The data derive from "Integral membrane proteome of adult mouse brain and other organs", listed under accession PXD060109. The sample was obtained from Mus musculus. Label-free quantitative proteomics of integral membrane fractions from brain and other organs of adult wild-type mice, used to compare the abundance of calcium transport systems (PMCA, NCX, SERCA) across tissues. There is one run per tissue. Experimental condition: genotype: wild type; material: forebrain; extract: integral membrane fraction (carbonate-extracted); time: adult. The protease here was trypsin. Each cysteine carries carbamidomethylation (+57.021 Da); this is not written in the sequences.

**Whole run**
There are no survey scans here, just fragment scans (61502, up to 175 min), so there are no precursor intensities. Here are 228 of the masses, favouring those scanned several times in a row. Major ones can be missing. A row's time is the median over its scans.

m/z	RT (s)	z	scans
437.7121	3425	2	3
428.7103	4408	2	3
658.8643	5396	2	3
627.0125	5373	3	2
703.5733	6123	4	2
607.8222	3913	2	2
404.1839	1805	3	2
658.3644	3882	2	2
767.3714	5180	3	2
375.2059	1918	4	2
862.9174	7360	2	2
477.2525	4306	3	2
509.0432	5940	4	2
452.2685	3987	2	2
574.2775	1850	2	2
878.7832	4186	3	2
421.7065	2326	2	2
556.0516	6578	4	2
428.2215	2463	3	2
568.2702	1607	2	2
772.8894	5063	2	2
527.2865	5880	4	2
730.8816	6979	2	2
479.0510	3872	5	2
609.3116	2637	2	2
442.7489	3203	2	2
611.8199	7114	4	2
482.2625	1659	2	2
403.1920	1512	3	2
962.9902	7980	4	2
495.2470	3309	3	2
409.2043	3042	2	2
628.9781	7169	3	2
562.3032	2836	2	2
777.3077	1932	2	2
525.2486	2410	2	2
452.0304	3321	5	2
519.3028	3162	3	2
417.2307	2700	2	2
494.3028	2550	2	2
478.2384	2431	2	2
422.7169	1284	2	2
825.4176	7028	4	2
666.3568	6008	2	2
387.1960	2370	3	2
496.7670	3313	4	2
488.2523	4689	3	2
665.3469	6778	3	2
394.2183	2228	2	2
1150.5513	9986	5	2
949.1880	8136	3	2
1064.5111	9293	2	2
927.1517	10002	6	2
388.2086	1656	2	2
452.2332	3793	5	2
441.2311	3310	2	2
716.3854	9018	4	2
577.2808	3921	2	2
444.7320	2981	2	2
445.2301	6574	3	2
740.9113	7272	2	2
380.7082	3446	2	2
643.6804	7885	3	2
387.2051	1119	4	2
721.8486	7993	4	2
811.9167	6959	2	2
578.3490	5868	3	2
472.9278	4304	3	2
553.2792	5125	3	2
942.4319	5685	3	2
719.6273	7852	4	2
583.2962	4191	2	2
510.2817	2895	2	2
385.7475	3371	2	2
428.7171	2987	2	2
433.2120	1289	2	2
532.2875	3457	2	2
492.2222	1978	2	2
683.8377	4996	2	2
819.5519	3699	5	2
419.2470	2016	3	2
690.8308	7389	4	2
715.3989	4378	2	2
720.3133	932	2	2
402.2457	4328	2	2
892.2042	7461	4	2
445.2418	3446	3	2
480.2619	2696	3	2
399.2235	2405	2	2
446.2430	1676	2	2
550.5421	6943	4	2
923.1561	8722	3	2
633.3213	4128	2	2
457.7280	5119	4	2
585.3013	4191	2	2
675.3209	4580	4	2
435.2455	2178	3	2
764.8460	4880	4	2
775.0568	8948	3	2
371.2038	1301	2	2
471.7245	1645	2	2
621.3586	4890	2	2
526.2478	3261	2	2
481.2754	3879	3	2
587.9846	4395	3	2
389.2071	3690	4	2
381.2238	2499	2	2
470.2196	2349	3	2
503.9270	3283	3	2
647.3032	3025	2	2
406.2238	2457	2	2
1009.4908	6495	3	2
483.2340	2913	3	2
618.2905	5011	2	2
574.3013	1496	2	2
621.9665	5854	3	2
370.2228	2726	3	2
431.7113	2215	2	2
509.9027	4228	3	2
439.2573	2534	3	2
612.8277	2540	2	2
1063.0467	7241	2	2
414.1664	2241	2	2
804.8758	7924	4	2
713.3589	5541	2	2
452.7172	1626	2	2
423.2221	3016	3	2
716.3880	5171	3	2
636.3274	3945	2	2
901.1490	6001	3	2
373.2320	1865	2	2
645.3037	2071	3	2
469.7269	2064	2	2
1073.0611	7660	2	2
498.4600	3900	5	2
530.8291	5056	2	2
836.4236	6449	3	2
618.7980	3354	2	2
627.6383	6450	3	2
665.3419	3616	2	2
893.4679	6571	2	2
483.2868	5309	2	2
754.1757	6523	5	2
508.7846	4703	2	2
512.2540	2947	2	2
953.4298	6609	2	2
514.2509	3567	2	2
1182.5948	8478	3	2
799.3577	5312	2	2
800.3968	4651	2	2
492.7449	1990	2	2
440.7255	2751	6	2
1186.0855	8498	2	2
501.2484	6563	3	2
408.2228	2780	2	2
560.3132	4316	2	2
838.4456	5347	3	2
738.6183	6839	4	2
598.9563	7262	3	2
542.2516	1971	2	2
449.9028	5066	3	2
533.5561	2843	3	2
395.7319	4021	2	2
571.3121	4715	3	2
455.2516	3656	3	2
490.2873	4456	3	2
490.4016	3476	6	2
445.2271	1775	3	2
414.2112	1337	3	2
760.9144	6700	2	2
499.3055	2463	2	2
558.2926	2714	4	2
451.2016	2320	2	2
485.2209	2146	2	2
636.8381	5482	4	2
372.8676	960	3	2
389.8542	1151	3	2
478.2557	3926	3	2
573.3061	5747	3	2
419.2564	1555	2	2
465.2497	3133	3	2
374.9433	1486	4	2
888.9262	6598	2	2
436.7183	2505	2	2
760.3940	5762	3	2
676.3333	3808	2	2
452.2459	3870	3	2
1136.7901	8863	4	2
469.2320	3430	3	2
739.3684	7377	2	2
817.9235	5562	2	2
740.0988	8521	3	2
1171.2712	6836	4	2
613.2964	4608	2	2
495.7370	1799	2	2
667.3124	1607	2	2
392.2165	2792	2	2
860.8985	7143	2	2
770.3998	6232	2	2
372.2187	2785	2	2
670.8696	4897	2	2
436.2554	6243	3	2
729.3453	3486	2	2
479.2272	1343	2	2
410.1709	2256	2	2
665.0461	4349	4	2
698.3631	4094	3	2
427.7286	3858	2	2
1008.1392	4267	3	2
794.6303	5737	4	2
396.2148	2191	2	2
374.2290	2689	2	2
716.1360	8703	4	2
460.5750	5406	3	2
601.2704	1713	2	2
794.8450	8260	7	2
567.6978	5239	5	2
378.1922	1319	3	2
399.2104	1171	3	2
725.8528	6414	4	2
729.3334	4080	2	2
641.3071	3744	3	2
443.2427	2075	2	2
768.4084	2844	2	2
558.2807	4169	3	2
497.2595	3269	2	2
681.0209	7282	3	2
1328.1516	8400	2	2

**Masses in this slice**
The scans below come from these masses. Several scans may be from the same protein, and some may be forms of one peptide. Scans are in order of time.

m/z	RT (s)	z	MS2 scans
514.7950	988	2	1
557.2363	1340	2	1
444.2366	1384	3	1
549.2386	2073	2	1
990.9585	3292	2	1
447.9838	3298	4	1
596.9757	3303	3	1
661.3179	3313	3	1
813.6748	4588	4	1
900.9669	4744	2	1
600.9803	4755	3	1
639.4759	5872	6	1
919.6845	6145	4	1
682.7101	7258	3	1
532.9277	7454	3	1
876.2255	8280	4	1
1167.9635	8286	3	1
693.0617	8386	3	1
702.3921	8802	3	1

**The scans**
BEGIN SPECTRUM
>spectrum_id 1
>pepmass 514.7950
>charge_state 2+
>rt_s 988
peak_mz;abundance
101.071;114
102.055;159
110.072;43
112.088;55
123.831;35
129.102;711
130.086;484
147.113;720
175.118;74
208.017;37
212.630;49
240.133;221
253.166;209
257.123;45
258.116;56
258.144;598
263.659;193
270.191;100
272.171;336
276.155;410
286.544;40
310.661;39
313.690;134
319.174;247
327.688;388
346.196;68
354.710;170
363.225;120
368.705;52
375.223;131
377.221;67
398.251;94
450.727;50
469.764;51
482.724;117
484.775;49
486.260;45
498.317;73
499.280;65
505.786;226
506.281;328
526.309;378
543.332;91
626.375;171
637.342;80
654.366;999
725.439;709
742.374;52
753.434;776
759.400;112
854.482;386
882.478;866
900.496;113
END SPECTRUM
Peaks accounted for:
* 101.071 = Q immonium
* 102.055 = E immonium
* 112.088 = R-NH3 immonium
* 129.102 = y1-H2O
* 130.086 = y1-NH3
* 147.113 = y1
* 253.166 = b2-NH3
* 257.123 = int. QQ
* 258.144 = y2-H2O
* 263.659 = b4²⁺
* 270.191 = b2
* 276.155 = y2
* 319.174 = b5-NH3²⁺
* 327.688 = b5²⁺
* 368.705 = b6-NH3²⁺
* 375.223 = y3
* 377.221 = b6²⁺
* 398.251 = b3
* 486.260 = y4-NH3
* 498.317 = a4
* 505.786 = prec-H2O²⁺
* 506.281 = prec-NH3²⁺
* 526.309 = b4
* 626.375 = a5
* 637.342 = b5-NH3
* 654.366 = b5
* 725.439 = a6
* 742.374 = y6-NH3
* 753.434 = b6
* 759.400 = y6
* 854.482 = a7
* 882.478 = b7
Rank 1: LRQQQVEK (0.99)

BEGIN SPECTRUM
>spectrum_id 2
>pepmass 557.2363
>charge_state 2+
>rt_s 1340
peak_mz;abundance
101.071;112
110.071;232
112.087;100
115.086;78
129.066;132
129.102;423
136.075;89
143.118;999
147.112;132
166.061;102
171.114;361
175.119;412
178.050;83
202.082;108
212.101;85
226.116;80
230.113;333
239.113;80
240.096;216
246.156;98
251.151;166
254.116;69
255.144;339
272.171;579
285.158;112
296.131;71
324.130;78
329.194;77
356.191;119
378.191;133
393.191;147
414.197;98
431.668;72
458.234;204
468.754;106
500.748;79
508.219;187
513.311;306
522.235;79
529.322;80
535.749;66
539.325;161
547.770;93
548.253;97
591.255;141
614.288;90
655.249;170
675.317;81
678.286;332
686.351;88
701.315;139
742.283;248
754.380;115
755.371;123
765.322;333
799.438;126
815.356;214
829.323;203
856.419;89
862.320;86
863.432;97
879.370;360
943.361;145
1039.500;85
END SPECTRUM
Peaks accounted for:
* 112.087 = R-NH3 immonium
* 143.118 = a2
* 171.114 = b2
* 175.119 = y1
* 246.156 = y2
* 285.158 = b3
* 329.194 = y3-CH4SO
* 393.191 = y3
* 508.219 = y4
* 591.255 = y5-CH4SO
* 655.249 = y5
* 678.286 = y6-CH4SO
* 742.283 = y6
* 765.322 = y7-CH4SO
* 829.323 = y7
* 943.361 = y8
Rank 1: GLNSSM[Oxidation]DM[Oxidation]AR (0.99)

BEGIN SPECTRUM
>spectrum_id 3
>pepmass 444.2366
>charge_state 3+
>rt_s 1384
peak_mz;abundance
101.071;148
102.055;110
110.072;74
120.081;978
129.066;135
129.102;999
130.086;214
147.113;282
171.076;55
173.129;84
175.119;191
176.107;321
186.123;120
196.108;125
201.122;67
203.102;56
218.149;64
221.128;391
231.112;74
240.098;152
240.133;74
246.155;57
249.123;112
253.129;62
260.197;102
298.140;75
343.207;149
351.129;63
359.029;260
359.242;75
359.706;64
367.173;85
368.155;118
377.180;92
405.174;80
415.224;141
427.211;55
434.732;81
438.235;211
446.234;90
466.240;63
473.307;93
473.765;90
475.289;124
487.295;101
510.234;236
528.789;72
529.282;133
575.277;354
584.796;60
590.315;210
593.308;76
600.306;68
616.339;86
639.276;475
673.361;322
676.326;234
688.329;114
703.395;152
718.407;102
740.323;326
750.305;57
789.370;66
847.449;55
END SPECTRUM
Peaks accounted for:
* 101.071 = a1
* 102.055 = E immonium
* 129.102 = y1-H2O
* 130.086 = y1-NH3
* 147.113 = y1
* 240.098 = b2-NH3
* 260.197 = y2
* 359.706 = y6²⁺
* 367.173 = b3-H2O
* 368.155 = b3-NH3
* 415.224 = y7-H2O²⁺
* 438.235 = prec-H2O³⁺
* 466.240 = b4-H2O
* 473.765 = y8²⁺
* 475.289 = y4
* 528.789 = y9-H2O²⁺
* 529.282 = y9-NH3²⁺
* 590.315 = y5
* 593.308 = y10-NH3²⁺
* 718.407 = y6
* 847.449 = y7
Rank 1: QQQVEKDSQIK (0.99)

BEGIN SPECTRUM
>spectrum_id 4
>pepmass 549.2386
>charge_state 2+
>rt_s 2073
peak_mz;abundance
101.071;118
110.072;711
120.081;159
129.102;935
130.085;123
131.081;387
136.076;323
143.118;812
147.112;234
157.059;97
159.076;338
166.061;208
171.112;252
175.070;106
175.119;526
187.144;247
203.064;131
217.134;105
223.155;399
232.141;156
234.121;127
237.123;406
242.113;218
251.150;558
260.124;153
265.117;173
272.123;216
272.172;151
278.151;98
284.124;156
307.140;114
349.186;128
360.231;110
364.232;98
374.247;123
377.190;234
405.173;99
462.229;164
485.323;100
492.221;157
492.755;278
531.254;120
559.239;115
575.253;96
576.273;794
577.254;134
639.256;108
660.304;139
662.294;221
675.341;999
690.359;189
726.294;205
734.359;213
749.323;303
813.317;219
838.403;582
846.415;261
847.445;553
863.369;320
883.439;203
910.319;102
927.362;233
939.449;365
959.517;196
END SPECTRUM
Against scan 2, this peptide measures about 16.00 Da lighter. Shared peaks include scan 2's b2 and y1. Shifted by that mass: that scan's y3 to 377.190, y4 to 492.221, y5 to 639.256, y6 to 726.294, y7 to 813.317.
Peaks accounted for:
* 143.118 = a2
* 171.112 = b2
* 175.119 = y1
* 377.190 = y3
* 492.221 = y4
* 639.256 = y5
* 662.294 = y6-CH4SO
* 726.294 = y6
* 749.323 = y7-CH4SO
* 813.317 = y7
* 863.369 = y8-CH4SO
* 927.362 = y8
Rank 1: GLNSSM[Oxidation]DMAR (0.99)
Likely co-fragmented peptide: SATYVNTEGR/2 at m/z 549.26, with b2 159.076, y2 232.141, b3 260.124, y4 462.229, y5 576.273, y6 675.341, y7 838.403, y8 939.449

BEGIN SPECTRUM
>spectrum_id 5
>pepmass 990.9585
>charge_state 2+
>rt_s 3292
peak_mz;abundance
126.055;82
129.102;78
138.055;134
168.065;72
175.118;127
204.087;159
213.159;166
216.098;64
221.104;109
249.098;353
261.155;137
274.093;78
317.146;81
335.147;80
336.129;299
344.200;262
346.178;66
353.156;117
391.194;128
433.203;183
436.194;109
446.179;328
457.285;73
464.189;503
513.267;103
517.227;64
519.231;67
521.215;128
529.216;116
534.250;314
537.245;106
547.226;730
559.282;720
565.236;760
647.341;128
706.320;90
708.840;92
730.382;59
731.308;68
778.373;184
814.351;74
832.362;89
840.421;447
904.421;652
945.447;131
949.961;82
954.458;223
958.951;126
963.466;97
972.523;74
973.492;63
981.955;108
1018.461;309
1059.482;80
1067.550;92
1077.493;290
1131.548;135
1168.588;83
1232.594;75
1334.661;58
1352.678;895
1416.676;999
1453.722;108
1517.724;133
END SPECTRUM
Peaks accounted for:
* 175.118 = y1
* 216.098 = int. SQ
* 221.104 = a2
* 249.098 = b2
* 317.146 = int. SQT
* 335.147 = int. HSQ-H2O
* 336.129 = b3
* 353.156 = int. HSQ
* 391.194 = y3
* 436.194 = a4
* 446.179 = b4-H2O
* 464.189 = b4
* 513.267 = int. PSTLN
* 537.245 = a5
* 547.226 = b5-H2O
* 559.282 = y5
* 565.236 = b5
* 706.320 = y6
* 708.840 = y13²⁺
* 731.308 = b7-H2O
* 832.362 = b8-H2O
* 840.421 = y8-CH4SO
* 904.421 = y8
* 945.447 = b9-H2O
* 954.458 = y9-CH4SO
* 958.951 = prec-CH4SO²⁺
* 981.955 = prec-H2O²⁺
* 1018.461 = y9
* 1059.482 = b10-H2O
* 1067.550 = y10-CH4SO
* 1077.493 = b10
* 1131.548 = y10
* 1168.588 = y11-CH4SO
* 1232.594 = y11
* 1352.678 = y13-CH4SO
* 1416.676 = y13
* 1453.722 = y14-CH4SO
* 1517.724 = y14
Rank 1: [Gln->pyro-Glu]-QHSQTPSTLNPTM[Oxidation]PASER (0.99)

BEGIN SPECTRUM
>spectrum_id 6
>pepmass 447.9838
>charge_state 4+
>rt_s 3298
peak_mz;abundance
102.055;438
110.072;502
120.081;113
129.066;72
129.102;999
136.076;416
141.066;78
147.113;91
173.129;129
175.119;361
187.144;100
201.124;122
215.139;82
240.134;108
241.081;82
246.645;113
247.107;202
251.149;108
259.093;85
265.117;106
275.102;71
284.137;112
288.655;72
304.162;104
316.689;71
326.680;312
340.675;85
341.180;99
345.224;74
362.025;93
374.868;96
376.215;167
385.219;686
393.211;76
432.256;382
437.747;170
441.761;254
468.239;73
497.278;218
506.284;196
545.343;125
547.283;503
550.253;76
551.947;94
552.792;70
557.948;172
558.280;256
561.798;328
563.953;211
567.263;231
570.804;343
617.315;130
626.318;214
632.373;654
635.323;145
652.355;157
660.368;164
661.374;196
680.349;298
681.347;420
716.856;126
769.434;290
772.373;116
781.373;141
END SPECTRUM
Peaks accounted for:
* 102.055 = E immonium
* 110.072 = H immonium
* 136.076 = Y immonium
* 173.129 = int. SL-CO
* 175.119 = y1
* 201.124 = int. SL
* 241.081 = int. EE-H2O
* 251.149 = int. IH
* 259.093 = int. EE
* 304.162 = y2
* 316.689 = y5²⁺
* 376.215 = y6-H2O²⁺
* 385.219 = y6²⁺
* 432.256 = y3
* 441.761 = y7²⁺
* 497.278 = y8-H2O²⁺
* 506.284 = y8²⁺
* 545.343 = y4
* 550.253 = int. KEYE
* 561.798 = y9-H2O²⁺
* 563.953 = y13³⁺
* 570.804 = y9²⁺
* 626.318 = y10-H2O²⁺
* 632.373 = y5
* 635.323 = y10²⁺
* 716.856 = y11²⁺
* 769.434 = y6
* 772.373 = y12-H2O²⁺
* 781.373 = y12²⁺
Rank 1: VKEYEEEIHSLKER (0.99)

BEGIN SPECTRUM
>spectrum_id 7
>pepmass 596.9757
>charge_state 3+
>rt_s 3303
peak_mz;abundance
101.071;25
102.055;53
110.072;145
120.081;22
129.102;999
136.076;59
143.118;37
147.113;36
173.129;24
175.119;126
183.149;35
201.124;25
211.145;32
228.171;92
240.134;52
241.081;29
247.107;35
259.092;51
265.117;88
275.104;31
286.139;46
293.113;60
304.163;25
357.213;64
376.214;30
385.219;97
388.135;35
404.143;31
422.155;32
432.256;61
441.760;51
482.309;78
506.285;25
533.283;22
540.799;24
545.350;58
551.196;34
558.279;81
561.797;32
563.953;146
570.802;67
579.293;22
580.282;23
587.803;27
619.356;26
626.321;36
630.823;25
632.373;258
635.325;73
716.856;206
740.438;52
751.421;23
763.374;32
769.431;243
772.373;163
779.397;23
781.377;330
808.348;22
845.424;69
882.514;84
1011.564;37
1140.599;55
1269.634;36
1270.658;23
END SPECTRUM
Same neutral mass as scan 6, in a different charge state and at about the same time. Shared peaks include that scan's y6²⁺, y7²⁺, y8²⁺, y9²⁺, y10²⁺, y11²⁺, y12²⁺ and y13³⁺.
Peaks accounted for:
* 102.055 = E immonium
* 110.072 = H immonium
* 136.076 = Y immonium
* 173.129 = int. SL-CO
* 175.119 = y1
* 201.124 = int. SL
* 211.145 = b2-NH3
* 228.171 = b2
* 241.081 = int. EE-H2O
* 259.092 = int. EE
* 265.117 = int. EY-CO
* 275.104 = int. EY-H2O
* 293.113 = int. EY
* 304.163 = y2
* 357.213 = b3
* 376.214 = y6-H2O²⁺
* 385.219 = y6²⁺
* 388.135 = int. EEE
* 404.143 = int. EYE-H2O
* 422.155 = int. EYE
* 432.256 = y3
* 441.760 = y7²⁺
* 506.285 = y8²⁺
* 551.196 = int. EYEE
* 561.797 = y9-H2O²⁺
* 563.953 = y13³⁺
* 570.802 = y9²⁺
* 626.321 = y10-H2O²⁺
* 632.373 = y5
* 635.325 = y10²⁺
* 716.856 = y11²⁺
* 751.421 = y6-H2O
* 769.431 = y6
* 772.373 = y12-H2O²⁺
* 781.377 = y12²⁺
* 845.424 = y13²⁺
* 882.514 = y7
* 1011.564 = y8
* 1140.599 = y9
* 1269.634 = y10
Rank 1: VKEYEEEIHSLKER (0.99)

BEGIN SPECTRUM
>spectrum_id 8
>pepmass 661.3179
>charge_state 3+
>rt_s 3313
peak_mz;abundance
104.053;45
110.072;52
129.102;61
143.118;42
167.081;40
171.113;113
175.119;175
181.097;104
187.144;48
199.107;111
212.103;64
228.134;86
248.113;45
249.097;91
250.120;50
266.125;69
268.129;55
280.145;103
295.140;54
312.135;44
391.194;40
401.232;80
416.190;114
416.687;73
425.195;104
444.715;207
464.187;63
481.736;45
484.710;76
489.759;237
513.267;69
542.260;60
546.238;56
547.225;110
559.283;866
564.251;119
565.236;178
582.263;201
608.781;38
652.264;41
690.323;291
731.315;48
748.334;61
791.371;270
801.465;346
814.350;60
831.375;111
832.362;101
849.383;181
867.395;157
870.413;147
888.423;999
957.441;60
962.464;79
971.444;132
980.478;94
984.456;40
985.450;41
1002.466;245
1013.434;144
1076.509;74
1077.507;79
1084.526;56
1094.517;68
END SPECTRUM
Compared with scan 5, this peptide measures about 1.03 Da heavier. Shared peaks include that scan's y1, y3 and y5.
Peaks accounted for:
* 104.053 = M immonium
* 110.072 = H immonium
* 171.113 = int. TP-CO
* 175.119 = y1
* 181.097 = int. TP-H2O
* 199.107 = int. TP
* 212.103 = int. NP
* 228.134 = int. LN
* 248.113 = b2-H2O
* 249.097 = b2-NH3
* 266.125 = b2
* 280.145 = y5²⁺
* 391.194 = y3
* 425.195 = b8-H2O²⁺
* 444.715 = y8²⁺
* 464.187 = b4-NH3
* 481.736 = b9-H2O²⁺
* 513.267 = int. PSTLN
* 542.260 = y5-NH3
* 559.283 = y5
* 564.251 = b5-H2O
* 565.236 = b5-NH3
* 582.263 = b5
* 690.323 = y6
* 748.334 = b7-H2O
* 791.371 = y7
* 831.375 = b16-NH3²⁺
* 849.383 = b8-H2O
* 867.395 = b8
* 870.413 = y8-H2O
* 888.423 = y8
* 962.464 = b9-H2O
* 980.478 = b9
* 984.456 = y9-H2O
* 1002.466 = y9
* 1076.509 = b10-H2O
* 1077.507 = b10-H2O M+1
* 1094.517 = b10
Rank 1: QHSQTPSTLNPTMPASER (0.99)

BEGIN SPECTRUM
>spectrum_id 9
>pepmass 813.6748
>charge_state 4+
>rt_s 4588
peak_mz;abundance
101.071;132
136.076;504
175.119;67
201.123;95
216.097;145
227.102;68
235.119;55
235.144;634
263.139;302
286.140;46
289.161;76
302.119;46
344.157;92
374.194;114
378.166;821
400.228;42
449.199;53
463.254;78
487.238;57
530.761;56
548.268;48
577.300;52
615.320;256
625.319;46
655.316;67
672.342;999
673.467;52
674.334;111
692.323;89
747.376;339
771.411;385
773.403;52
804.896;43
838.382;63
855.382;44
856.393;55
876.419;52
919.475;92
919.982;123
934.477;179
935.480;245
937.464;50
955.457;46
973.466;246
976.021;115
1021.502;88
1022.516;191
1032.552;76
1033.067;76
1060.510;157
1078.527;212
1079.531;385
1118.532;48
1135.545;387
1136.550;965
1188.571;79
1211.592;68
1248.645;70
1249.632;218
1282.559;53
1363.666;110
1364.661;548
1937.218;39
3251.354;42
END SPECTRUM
Peaks accounted for:
* 101.071 = Q immonium
* 136.076 = Y immonium
* 175.119 = y1
* 216.097 = b2
* 344.157 = b3
* 374.194 = y7²⁺
* 400.228 = y4
* 487.238 = y9²⁺
* 530.761 = y10²⁺
* 747.376 = y7
* 876.419 = y8
* 919.475 = b18²⁺
* 919.982 = b18²⁺ M+1
* 955.457 = y9-H2O
* 973.466 = y9
* 976.021 = b19²⁺
* 1032.552 = b20²⁺
* 1060.510 = y10
* 1188.571 = y11
Rank 1: SQQLTVSAAQKPRPSSGNLLQSPEPSYGPAR (0.90)

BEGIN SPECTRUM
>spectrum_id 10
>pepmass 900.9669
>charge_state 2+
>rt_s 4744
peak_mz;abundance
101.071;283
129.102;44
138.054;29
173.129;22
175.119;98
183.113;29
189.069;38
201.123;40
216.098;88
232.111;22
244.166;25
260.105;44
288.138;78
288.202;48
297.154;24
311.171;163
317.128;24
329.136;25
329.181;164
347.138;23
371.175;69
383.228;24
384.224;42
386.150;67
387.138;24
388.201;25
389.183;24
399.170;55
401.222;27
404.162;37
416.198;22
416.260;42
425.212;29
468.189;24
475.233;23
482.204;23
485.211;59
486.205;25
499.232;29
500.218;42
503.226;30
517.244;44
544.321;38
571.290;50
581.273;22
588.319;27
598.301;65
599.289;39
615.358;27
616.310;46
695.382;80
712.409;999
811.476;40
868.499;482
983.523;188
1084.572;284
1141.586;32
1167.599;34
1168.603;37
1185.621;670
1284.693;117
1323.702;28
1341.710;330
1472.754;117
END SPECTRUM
Peaks accounted for:
* 101.071 = Q immonium
* 173.129 = a2
* 175.119 = y1
* 183.113 = b2-H2O
* 189.069 = int. MG
* 201.123 = b2
* 216.098 = int. SQ
* 232.111 = int. QM-CO
* 260.105 = int. QM
* 288.138 = int. MGV
* 288.202 = y2
* 297.154 = int. PAQ
* 311.171 = b3-H2O
* 317.128 = int. QMG
* 329.181 = b3
* 347.138 = int. SQM
* 389.183 = int. MGVT
* 404.162 = int. SQMG
* 416.198 = int. QMGV
* 416.260 = y3
* 425.212 = int. PAQQ
* 499.232 = b5-H2O
* 500.218 = b5-NH3
* 517.244 = b5
* 544.321 = y4
* 588.319 = a6
* 598.301 = b6-H2O
* 599.289 = b6-NH3
* 615.358 = y5
* 616.310 = b6
* 695.382 = y6-NH3
* 712.409 = y6
* 811.476 = y7
* 868.499 = y8
* 983.523 = y9
* 1084.572 = y10
* 1167.599 = y11-H2O
* 1168.603 = y11-NH3
* 1185.621 = y11
* 1284.693 = y12
* 1323.702 = y13-H2O
* 1341.710 = y13
* 1472.754 = y14
Rank 1: LSQMGVTTDGVPAQQLR (0.99)

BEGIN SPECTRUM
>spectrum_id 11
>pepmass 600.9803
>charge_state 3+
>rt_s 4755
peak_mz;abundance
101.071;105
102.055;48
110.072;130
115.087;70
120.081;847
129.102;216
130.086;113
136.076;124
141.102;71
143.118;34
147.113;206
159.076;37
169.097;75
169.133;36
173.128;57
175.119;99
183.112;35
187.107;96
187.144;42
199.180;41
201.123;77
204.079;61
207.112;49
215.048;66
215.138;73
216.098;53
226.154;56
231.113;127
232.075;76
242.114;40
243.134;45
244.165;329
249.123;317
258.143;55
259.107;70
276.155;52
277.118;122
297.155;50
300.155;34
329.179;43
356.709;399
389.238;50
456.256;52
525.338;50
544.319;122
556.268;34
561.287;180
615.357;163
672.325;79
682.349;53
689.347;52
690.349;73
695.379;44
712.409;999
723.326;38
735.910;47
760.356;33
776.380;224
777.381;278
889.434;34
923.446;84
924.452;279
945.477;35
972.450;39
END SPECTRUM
The same neutral mass as scan 10, at another charge and at about the same time. Recurring here: scan 10's b2, b3, y1, y4, y5 and y6.
Peaks accounted for:
* 101.071 = Q immonium
* 173.128 = a2
* 175.119 = y1
* 183.112 = b2-H2O
* 201.123 = b2
* 258.143 = int. GVT
* 297.155 = int. PAQ
* 329.179 = b3
* 356.709 = y6²⁺
* 544.319 = y4
* 615.357 = y5
* 695.379 = y6-NH3
* 712.409 = y6
* 972.450 = b10-H2O
Rank 1: LSQMGVTTDGVPAQQLR (0.90)
Likely co-fragmented peptide: EFFSQGDLEK/2 at m/z 600.28, with y1 147.113, y2 276.155, b2 277.118, y3 389.238, y5 561.287, y6 689.347, y7 776.380, y8 923.446

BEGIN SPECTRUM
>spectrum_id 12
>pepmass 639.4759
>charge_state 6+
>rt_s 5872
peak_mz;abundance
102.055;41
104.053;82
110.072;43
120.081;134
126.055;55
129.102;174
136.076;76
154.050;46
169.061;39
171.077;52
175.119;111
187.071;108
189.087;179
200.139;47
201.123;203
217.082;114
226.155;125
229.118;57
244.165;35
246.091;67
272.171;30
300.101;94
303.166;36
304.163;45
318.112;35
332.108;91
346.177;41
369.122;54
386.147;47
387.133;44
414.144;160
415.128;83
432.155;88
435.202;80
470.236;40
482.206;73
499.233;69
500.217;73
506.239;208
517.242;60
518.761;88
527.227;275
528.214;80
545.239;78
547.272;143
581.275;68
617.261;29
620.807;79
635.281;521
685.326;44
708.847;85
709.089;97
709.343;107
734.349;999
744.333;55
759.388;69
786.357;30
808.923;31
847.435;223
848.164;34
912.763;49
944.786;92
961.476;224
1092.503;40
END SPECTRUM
Peaks accounted for:
* 102.055 = E immonium
* 110.072 = H immonium
* 120.081 = F immonium
* 136.076 = Y immonium
* 175.119 = y1
* 189.087 = a2
* 217.082 = b2
* 332.108 = b3
* 346.177 = y9³⁺
* 470.236 = y8²⁺
* 518.761 = y9²⁺
* 547.272 = y10²⁺
* 620.807 = y11²⁺
* 685.326 = y12²⁺
* 786.357 = y14²⁺
* 944.786 = y26³⁺
Rank 1: SEDLSSGVPKPPAASILHSHSYSDEFGPSGTDFTRR (0.90)
Likely co-fragmented peptide: EGMNIVEAMER/2 at m/z 639.79, with b2 187.071, y2 304.163, b3 318.112, b4 432.155, y3 435.202, y4 506.239, b5 545.239, y5 635.281, y6 734.349, y7 847.435, y8 961.476

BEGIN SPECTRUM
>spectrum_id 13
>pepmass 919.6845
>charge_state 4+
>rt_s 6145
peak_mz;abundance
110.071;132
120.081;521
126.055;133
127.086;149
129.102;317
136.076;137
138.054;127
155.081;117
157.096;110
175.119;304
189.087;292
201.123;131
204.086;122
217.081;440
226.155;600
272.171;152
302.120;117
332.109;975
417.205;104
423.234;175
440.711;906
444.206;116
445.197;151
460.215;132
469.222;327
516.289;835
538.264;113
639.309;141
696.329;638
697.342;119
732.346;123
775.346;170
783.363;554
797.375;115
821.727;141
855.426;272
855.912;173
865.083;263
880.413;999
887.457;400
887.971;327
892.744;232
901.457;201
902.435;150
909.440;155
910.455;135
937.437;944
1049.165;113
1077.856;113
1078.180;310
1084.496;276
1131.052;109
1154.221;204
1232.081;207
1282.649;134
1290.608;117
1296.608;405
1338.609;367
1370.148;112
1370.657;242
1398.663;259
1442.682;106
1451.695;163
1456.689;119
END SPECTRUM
Relative to scan 12, the neutral mass is about 156.10 Da lighter. Shared peaks include that scan's b2, b3 and y1. Moved by the same mass, divided by the ion's charge: that scan's y9²⁺ to 440.711 (y8²⁺ here), y10²⁺ to 469.222 (y9²⁺ here), y26³⁺ to 892.744 (y25³⁺ here).
Peaks accounted for:
* 110.071 = H immonium
* 120.081 = F immonium
* 127.086 = int. GP-CO
* 129.102 = int. GV-CO
* 136.076 = Y immonium
* 155.081 = int. GP
* 157.096 = int. GV
* 175.119 = y1
* 189.087 = a2
* 201.123 = int. LS
* 217.081 = b2
* 226.155 = int. PK
* 332.109 = b3
* 423.234 = y3
* 440.711 = y8²⁺
* 445.197 = b4
* 460.215 = y9-H2O²⁺
* 469.222 = y9²⁺
* 538.264 = y4
* 639.309 = y5
* 696.329 = y6
* 775.346 = b8
* 783.363 = y7
* 821.727 = b24³⁺
* 880.413 = y8
* 892.744 = y25³⁺
* 937.437 = y9
* 1077.856 = y31³⁺
* 1084.496 = y10
* 1131.052 = b22²⁺
* 1232.081 = b24²⁺
* 1296.608 = b25²⁺
* 1338.609 = y25²⁺
* 1370.148 = b26²⁺
* 1370.657 = b26²⁺ M+1
* 1398.663 = b27²⁺
* 1442.682 = y27-NH3²⁺
Rank 1: SEDLSSGVPKPPAASILHSHSYSDEFGPSGTDFTR (0.90)

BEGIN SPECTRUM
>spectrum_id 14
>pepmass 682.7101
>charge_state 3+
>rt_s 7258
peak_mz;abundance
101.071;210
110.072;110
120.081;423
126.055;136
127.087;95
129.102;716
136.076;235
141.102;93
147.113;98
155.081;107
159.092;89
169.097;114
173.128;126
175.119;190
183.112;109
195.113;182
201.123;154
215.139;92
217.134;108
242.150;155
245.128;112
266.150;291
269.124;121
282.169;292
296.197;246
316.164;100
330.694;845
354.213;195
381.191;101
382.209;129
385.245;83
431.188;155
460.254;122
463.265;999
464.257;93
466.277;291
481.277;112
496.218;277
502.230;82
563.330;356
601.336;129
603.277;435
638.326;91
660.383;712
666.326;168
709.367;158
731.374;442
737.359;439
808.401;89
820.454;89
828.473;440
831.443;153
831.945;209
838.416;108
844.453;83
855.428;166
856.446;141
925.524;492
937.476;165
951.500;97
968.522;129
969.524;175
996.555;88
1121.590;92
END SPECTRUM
Peaks accounted for:
* 141.102 = int. AP-CO
* 159.092 = W immonium
* 169.097 = int. AP
* 173.128 = a2
* 175.119 = y1
* 183.112 = b2-H2O
* 195.113 = int. PP
* 201.123 = b2
* 215.139 = int. TL
* 242.150 = int. GLA
* 266.150 = int. APP
* 282.169 = y5²⁺
* 296.197 = b3-H2O
* 330.694 = y6²⁺
* 381.191 = int. PPW
* 385.245 = b4
* 460.254 = int. PPAPP
* 463.265 = y9²⁺
* 466.277 = y4
* 496.218 = int. PPWN[Deamidated]
* 563.330 = y5
* 660.383 = y6
* 666.326 = int. PPWN[Deamidated]GL
* 828.473 = y8
* 831.443 = y16²⁺
* 831.945 = y16²⁺ M+1
* 925.524 = y9
* 937.476 = b9
* 996.555 = y10
* 1121.590 = b11
Rank 1: VTLAPPWN[Deamidated]GLAPPAPPPPPR (0.90)

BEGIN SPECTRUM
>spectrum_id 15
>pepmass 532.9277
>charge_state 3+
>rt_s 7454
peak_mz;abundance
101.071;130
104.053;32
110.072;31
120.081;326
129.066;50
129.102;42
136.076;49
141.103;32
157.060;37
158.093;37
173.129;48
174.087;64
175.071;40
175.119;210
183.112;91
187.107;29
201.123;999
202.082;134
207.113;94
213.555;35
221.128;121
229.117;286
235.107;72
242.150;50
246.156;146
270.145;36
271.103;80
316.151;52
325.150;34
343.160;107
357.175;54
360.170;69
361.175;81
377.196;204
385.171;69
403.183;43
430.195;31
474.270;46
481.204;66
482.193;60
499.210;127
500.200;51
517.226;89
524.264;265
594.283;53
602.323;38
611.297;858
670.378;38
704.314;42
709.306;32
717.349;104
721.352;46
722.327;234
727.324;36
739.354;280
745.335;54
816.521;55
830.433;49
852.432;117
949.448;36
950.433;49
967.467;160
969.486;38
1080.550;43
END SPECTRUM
Peaks accounted for:
* 101.071 = Q immonium
* 104.053 = M immonium
* 120.081 = F immonium
* 157.060 = int. SS-H2O
* 158.093 = y1-NH3
* 174.087 = int. NS-CO
* 175.071 = int. SS
* 175.119 = y1
* 201.123 = a2
* 202.082 = int. NS
* 207.113 = int. SF-CO
* 229.117 = b2
* 235.107 = int. SF
* 242.150 = int. LQ
* 246.156 = y2
* 316.151 = int. SID
* 325.150 = b3-H2O
* 343.160 = b3
* 357.175 = int. DLQ
* 360.170 = y3-NH3
* 361.175 = y6-H2O²⁺
* 377.196 = y3
* 403.183 = int. SSID
* 430.195 = b4
* 499.210 = b5-H2O
* 500.200 = b5-NH3
* 517.226 = b5
* 524.264 = y4
* 611.297 = y5
* 721.352 = y6-H2O
* 722.327 = y6-NH3
* 727.324 = b7-H2O
* 739.354 = y6
* 745.335 = b7
* 852.432 = y7
* 949.448 = y8-H2O
* 950.433 = y8-NH3
* 967.467 = y8
* 1080.550 = y9
Rank 1: DLNSSIDLQSFMAR (0.99)

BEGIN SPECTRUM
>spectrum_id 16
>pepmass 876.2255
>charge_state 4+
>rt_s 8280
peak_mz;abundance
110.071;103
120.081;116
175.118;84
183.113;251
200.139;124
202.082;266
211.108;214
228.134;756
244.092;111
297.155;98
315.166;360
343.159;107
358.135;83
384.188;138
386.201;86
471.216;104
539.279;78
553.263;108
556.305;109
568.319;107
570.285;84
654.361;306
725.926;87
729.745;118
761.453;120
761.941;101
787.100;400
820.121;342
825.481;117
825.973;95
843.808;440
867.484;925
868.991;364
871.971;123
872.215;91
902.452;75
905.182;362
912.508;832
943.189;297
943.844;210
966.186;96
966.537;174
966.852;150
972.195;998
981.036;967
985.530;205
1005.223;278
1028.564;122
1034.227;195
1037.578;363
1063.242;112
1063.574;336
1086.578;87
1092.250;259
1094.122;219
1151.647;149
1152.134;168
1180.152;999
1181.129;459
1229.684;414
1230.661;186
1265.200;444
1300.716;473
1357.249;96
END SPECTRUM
Peaks accounted for:
* 110.071 = H immonium
* 175.118 = y1
* 200.139 = a2
* 202.082 = int. NS
* 211.108 = b2-NH3
* 228.134 = b2
* 297.155 = b3-H2O
* 315.166 = b3
* 343.159 = int. AVGD
* 384.188 = b4-H2O
* 386.201 = int. SNLA
* 471.216 = b5-H2O
* 568.319 = y6
* 570.285 = b6-H2O
* 654.361 = y20³⁺
* 725.926 = y15²⁺
* 729.745 = y22³⁺
* 761.453 = y16²⁺
* 787.100 = y24³⁺
* 820.121 = y25³⁺
* 825.481 = y17²⁺
* 843.808 = y26³⁺
* 867.484 = y27³⁺
* 868.991 = y18²⁺
* 871.971 = prec-NH3⁴⁺
* 872.215 = prec-NH3⁴⁺ M+1
* 902.452 = b9
* 905.182 = y28³⁺
* 912.508 = y19²⁺
* 943.189 = y29³⁺
* 972.195 = y30³⁺
* 981.036 = y20²⁺
* 1005.223 = y31³⁺
* 1028.564 = y21-H2O²⁺
* 1034.227 = y32³⁺
* 1037.578 = y21²⁺
* 1063.242 = y33³⁺
* 1063.574 = y33³⁺ M+1
* 1092.250 = y34³⁺
* 1094.122 = y22²⁺
* 1151.647 = y23²⁺
* 1180.152 = y24²⁺
* 1229.684 = y25²⁺
* 1265.200 = y26²⁺
* 1300.716 = y27²⁺
* 1357.249 = y28²⁺
Rank 1: LNSSSVSNLAAVGDLLHSSQASLTAALGLRPAPAGR (0.99)

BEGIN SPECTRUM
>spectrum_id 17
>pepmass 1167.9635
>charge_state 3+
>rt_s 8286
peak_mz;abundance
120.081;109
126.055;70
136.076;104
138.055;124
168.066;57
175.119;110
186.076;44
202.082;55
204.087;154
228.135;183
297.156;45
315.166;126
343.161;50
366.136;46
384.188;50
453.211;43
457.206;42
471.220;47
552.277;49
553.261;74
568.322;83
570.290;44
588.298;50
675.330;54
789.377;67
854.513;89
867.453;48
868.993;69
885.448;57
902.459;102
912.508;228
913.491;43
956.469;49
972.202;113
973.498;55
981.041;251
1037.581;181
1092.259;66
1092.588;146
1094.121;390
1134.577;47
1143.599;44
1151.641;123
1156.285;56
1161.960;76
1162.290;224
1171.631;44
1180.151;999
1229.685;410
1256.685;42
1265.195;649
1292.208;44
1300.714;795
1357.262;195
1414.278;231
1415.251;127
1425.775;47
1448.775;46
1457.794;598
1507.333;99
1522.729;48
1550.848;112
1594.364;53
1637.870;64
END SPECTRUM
The same neutral mass as scan 16, in a different charge state and at about the same time. Recurring here: scan 16's y22²⁺, y23²⁺, y24²⁺, y25²⁺, y26²⁺, y27²⁺, y28²⁺ and y34³⁺.
Peaks accounted for:
* 175.119 = y1
* 202.082 = int. NS
* 228.135 = b2
* 297.156 = b3-H2O
* 315.166 = b3
* 343.161 = int. AVGD
* 384.188 = b4-H2O
* 471.220 = b5-H2O
* 568.322 = y6
* 570.290 = b6-H2O
* 588.298 = b6
* 675.330 = b7
* 789.377 = b8
* 868.993 = y18²⁺
* 902.459 = b9
* 912.508 = y19²⁺
* 956.469 = b10-NH3
* 973.498 = b10
* 981.041 = y20²⁺
* 1037.581 = y21²⁺
* 1092.259 = y34³⁺
* 1092.588 = y34³⁺ M+1
* 1094.121 = y22²⁺
* 1143.599 = b12
* 1151.641 = y23²⁺
* 1161.960 = prec-H2O³⁺
* 1162.290 = prec-NH3³⁺
* 1171.631 = y24-NH3²⁺
* 1180.151 = y24²⁺
* 1229.685 = y25²⁺
* 1256.685 = y26-NH3²⁺
* 1265.195 = y26²⁺
* 1292.208 = y27-NH3²⁺
* 1300.714 = y27²⁺
* 1357.262 = y28²⁺
* 1414.278 = y29²⁺
* 1448.775 = y30-H2O²⁺
* 1457.794 = y30²⁺
* 1507.333 = y31²⁺
* 1550.848 = y32²⁺
* 1594.364 = y33²⁺
* 1637.870 = y34²⁺
Rank 1: LNSSSVSNLAAVGDLLHSSQASLTAALGLRPAPAGR (0.99)

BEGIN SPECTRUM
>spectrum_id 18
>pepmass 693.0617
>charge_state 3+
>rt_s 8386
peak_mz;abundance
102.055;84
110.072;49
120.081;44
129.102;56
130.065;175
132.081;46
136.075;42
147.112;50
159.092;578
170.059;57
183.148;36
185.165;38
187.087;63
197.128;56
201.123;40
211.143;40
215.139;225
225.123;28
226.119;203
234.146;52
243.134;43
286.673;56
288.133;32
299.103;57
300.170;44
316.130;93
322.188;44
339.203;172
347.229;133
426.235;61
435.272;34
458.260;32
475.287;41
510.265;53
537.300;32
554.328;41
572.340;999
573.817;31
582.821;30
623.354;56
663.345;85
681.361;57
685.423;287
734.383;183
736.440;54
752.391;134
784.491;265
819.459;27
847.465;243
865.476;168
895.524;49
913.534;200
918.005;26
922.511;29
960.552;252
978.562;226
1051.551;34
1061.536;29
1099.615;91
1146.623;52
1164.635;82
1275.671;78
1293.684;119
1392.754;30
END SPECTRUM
Peaks accounted for:
* 102.055 = a1
* 110.072 = H immonium
* 129.102 = y1-H2O
* 147.112 = y1
* 159.092 = W immonium
* 183.148 = int. LP-CO
* 201.123 = int. LS
* 211.143 = int. LP
* 215.139 = a2
* 225.123 = b2-H2O
* 226.119 = int. PQ
* 234.146 = y2
* 243.134 = b2
* 286.673 = y5²⁺
* 288.133 = int. WE-CO
* 300.170 = int. LW
* 316.130 = int. WE
* 322.188 = int. LHA
* 339.203 = int. LPQ
* 347.229 = y3
* 426.235 = int. PQLS
* 435.272 = int. LHAL
* 458.260 = y4-NH3
* 475.287 = y4
* 554.328 = y5-H2O
* 572.340 = y5
* 573.817 = b10-H2O²⁺
* 582.821 = b10²⁺
* 663.345 = b6-H2O
* 681.361 = b6
* 685.423 = y6
* 734.383 = b7-H2O
* 752.391 = b7
* 784.491 = y7
* 847.465 = b8-H2O
* 865.476 = b8
* 895.524 = y8-H2O
* 913.534 = y8
* 922.511 = b16²⁺
* 960.552 = b9-H2O
* 978.562 = b9
* 1099.615 = y9
* 1146.623 = b10-H2O
* 1164.635 = b10
* 1275.671 = b11-H2O
* 1293.684 = b11
* 1392.754 = b12
Rank 1: ELSTLHALLWEVLPQLSK (0.99)

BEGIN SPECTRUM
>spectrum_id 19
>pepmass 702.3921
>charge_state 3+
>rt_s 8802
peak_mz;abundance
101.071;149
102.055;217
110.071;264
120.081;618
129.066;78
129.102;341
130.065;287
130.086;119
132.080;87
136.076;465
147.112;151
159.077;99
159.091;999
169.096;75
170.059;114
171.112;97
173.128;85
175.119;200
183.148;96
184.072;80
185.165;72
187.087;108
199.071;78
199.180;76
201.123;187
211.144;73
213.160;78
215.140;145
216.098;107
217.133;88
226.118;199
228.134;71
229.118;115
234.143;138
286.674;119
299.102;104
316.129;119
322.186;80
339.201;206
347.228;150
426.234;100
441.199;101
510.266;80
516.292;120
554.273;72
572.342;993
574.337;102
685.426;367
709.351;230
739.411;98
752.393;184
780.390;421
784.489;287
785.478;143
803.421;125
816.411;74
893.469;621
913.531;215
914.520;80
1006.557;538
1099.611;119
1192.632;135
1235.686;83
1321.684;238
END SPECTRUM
Compared with scan 18, the neutral mass is about 27.99 Da heavier. Recurring here: that scan's y2, y3, y5, y5²⁺, y6, y7, y8 and y9. Moved by the same mass: that scan's b6 to 709.351, b7 to 780.390, b8 to 893.469, b9 to 1006.557, b10 to 1192.632.
Peaks accounted for:
* 101.071 = Q immonium
* 102.055 = E immonium
* 110.071 = H immonium
* 129.102 = y1-H2O
* 130.086 = y1-NH3
* 147.112 = y1
* 159.091 = W immonium
* 173.128 = int. LS-CO
* 183.148 = int. LP-CO
* 185.165 = int. VL-CO
* 201.123 = int. LS
* 211.144 = int. LP
* 213.160 = int. VL
* 215.140 = int. TL
* 226.118 = int. PQ
* 229.118 = int. EV
* 234.143 = y2
* 286.674 = y5²⁺
* 316.129 = int. WE
* 322.186 = int. LHA
* 339.201 = int. LPQ
* 347.228 = y3
* 426.234 = int. PQLS
* 441.199 = b4-H2O
* 554.273 = b5-H2O
* 572.342 = y5
* 685.426 = y6
* 709.351 = b6
* 752.393 = a7
* 780.390 = b7
* 784.489 = y7
* 893.469 = b8
* 913.531 = y8
* 1006.557 = b9
* 1099.611 = y9
* 1192.632 = b10
* 1321.684 = b11
Rank 1: [Formyl]-ELSTLHALLWEVLPQLSK (0.80)

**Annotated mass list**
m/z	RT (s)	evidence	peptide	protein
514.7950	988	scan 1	LRQQQVEK	Syngap1
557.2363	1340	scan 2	GLNSSM[Oxidation]DM[Oxidation]AR	Syngap1
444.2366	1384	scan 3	QQQVEKDSQIK	Syngap1
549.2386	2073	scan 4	GLNSSM[Oxidation]DMAR	Syngap1
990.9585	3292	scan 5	[Gln->pyro-Glu]-QHSQTPSTLNPTM[Oxidation]PASER	Syngap1
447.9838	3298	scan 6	VKEYEEEIHSLKER	Syngap1
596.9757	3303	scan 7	VKEYEEEIHSLKER	Syngap1
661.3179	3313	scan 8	QHSQTPSTLNPTMPASER	Syngap1
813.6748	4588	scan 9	SQQLTVSAAQKPRPSSGNLLQSPEPSYGPAR	Syngap1
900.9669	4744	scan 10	LSQMGVTTDGVPAQQLR	Syngap1
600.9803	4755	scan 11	LSQMGVTTDGVPAQQLR	Syngap1
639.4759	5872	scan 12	SEDLSSGVPKPPAASILHSHSYSDEFGPSGTDFTRR	Syngap1
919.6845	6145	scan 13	SEDLSSGVPKPPAASILHSHSYSDEFGPSGTDFTR	Syngap1
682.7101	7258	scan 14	VTLAPPWN[Deamidated]GLAPPAPPPPPR	Syngap1
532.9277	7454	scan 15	DLNSSIDLQSFMAR	Syngap1
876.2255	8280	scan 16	LNSSSVSNLAAVGDLLHSSQASLTAALGLRPAPAGR	Syngap1
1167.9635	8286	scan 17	LNSSSVSNLAAVGDLLHSSQASLTAALGLRPAPAGR	Syngap1
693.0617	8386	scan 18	ELSTLHALLWEVLPQLSK	Syngap1
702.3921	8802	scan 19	[Formyl]-ELSTLHALLWEVLPQLSK (uncertain)	Syngap1, if the peptide is right

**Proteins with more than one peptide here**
- Scans 1, 2, 3, 4, 5, 6, 7, 8, 9, 10, 11, 12, 13, 14, 15, 16, 17 and 18: 13 peptides of Ras/Rap GTPase-activating protein SynGAP (Syngap1, F6SEU4). These scans cover residues 688-705, 762-785, 855-890, 906-922, 985-1020, 1070-1100, 1133-1150, 1192-1205, 1245-1257 and 1306-1325 of its 1340 residues. Scan 19 may belong here too.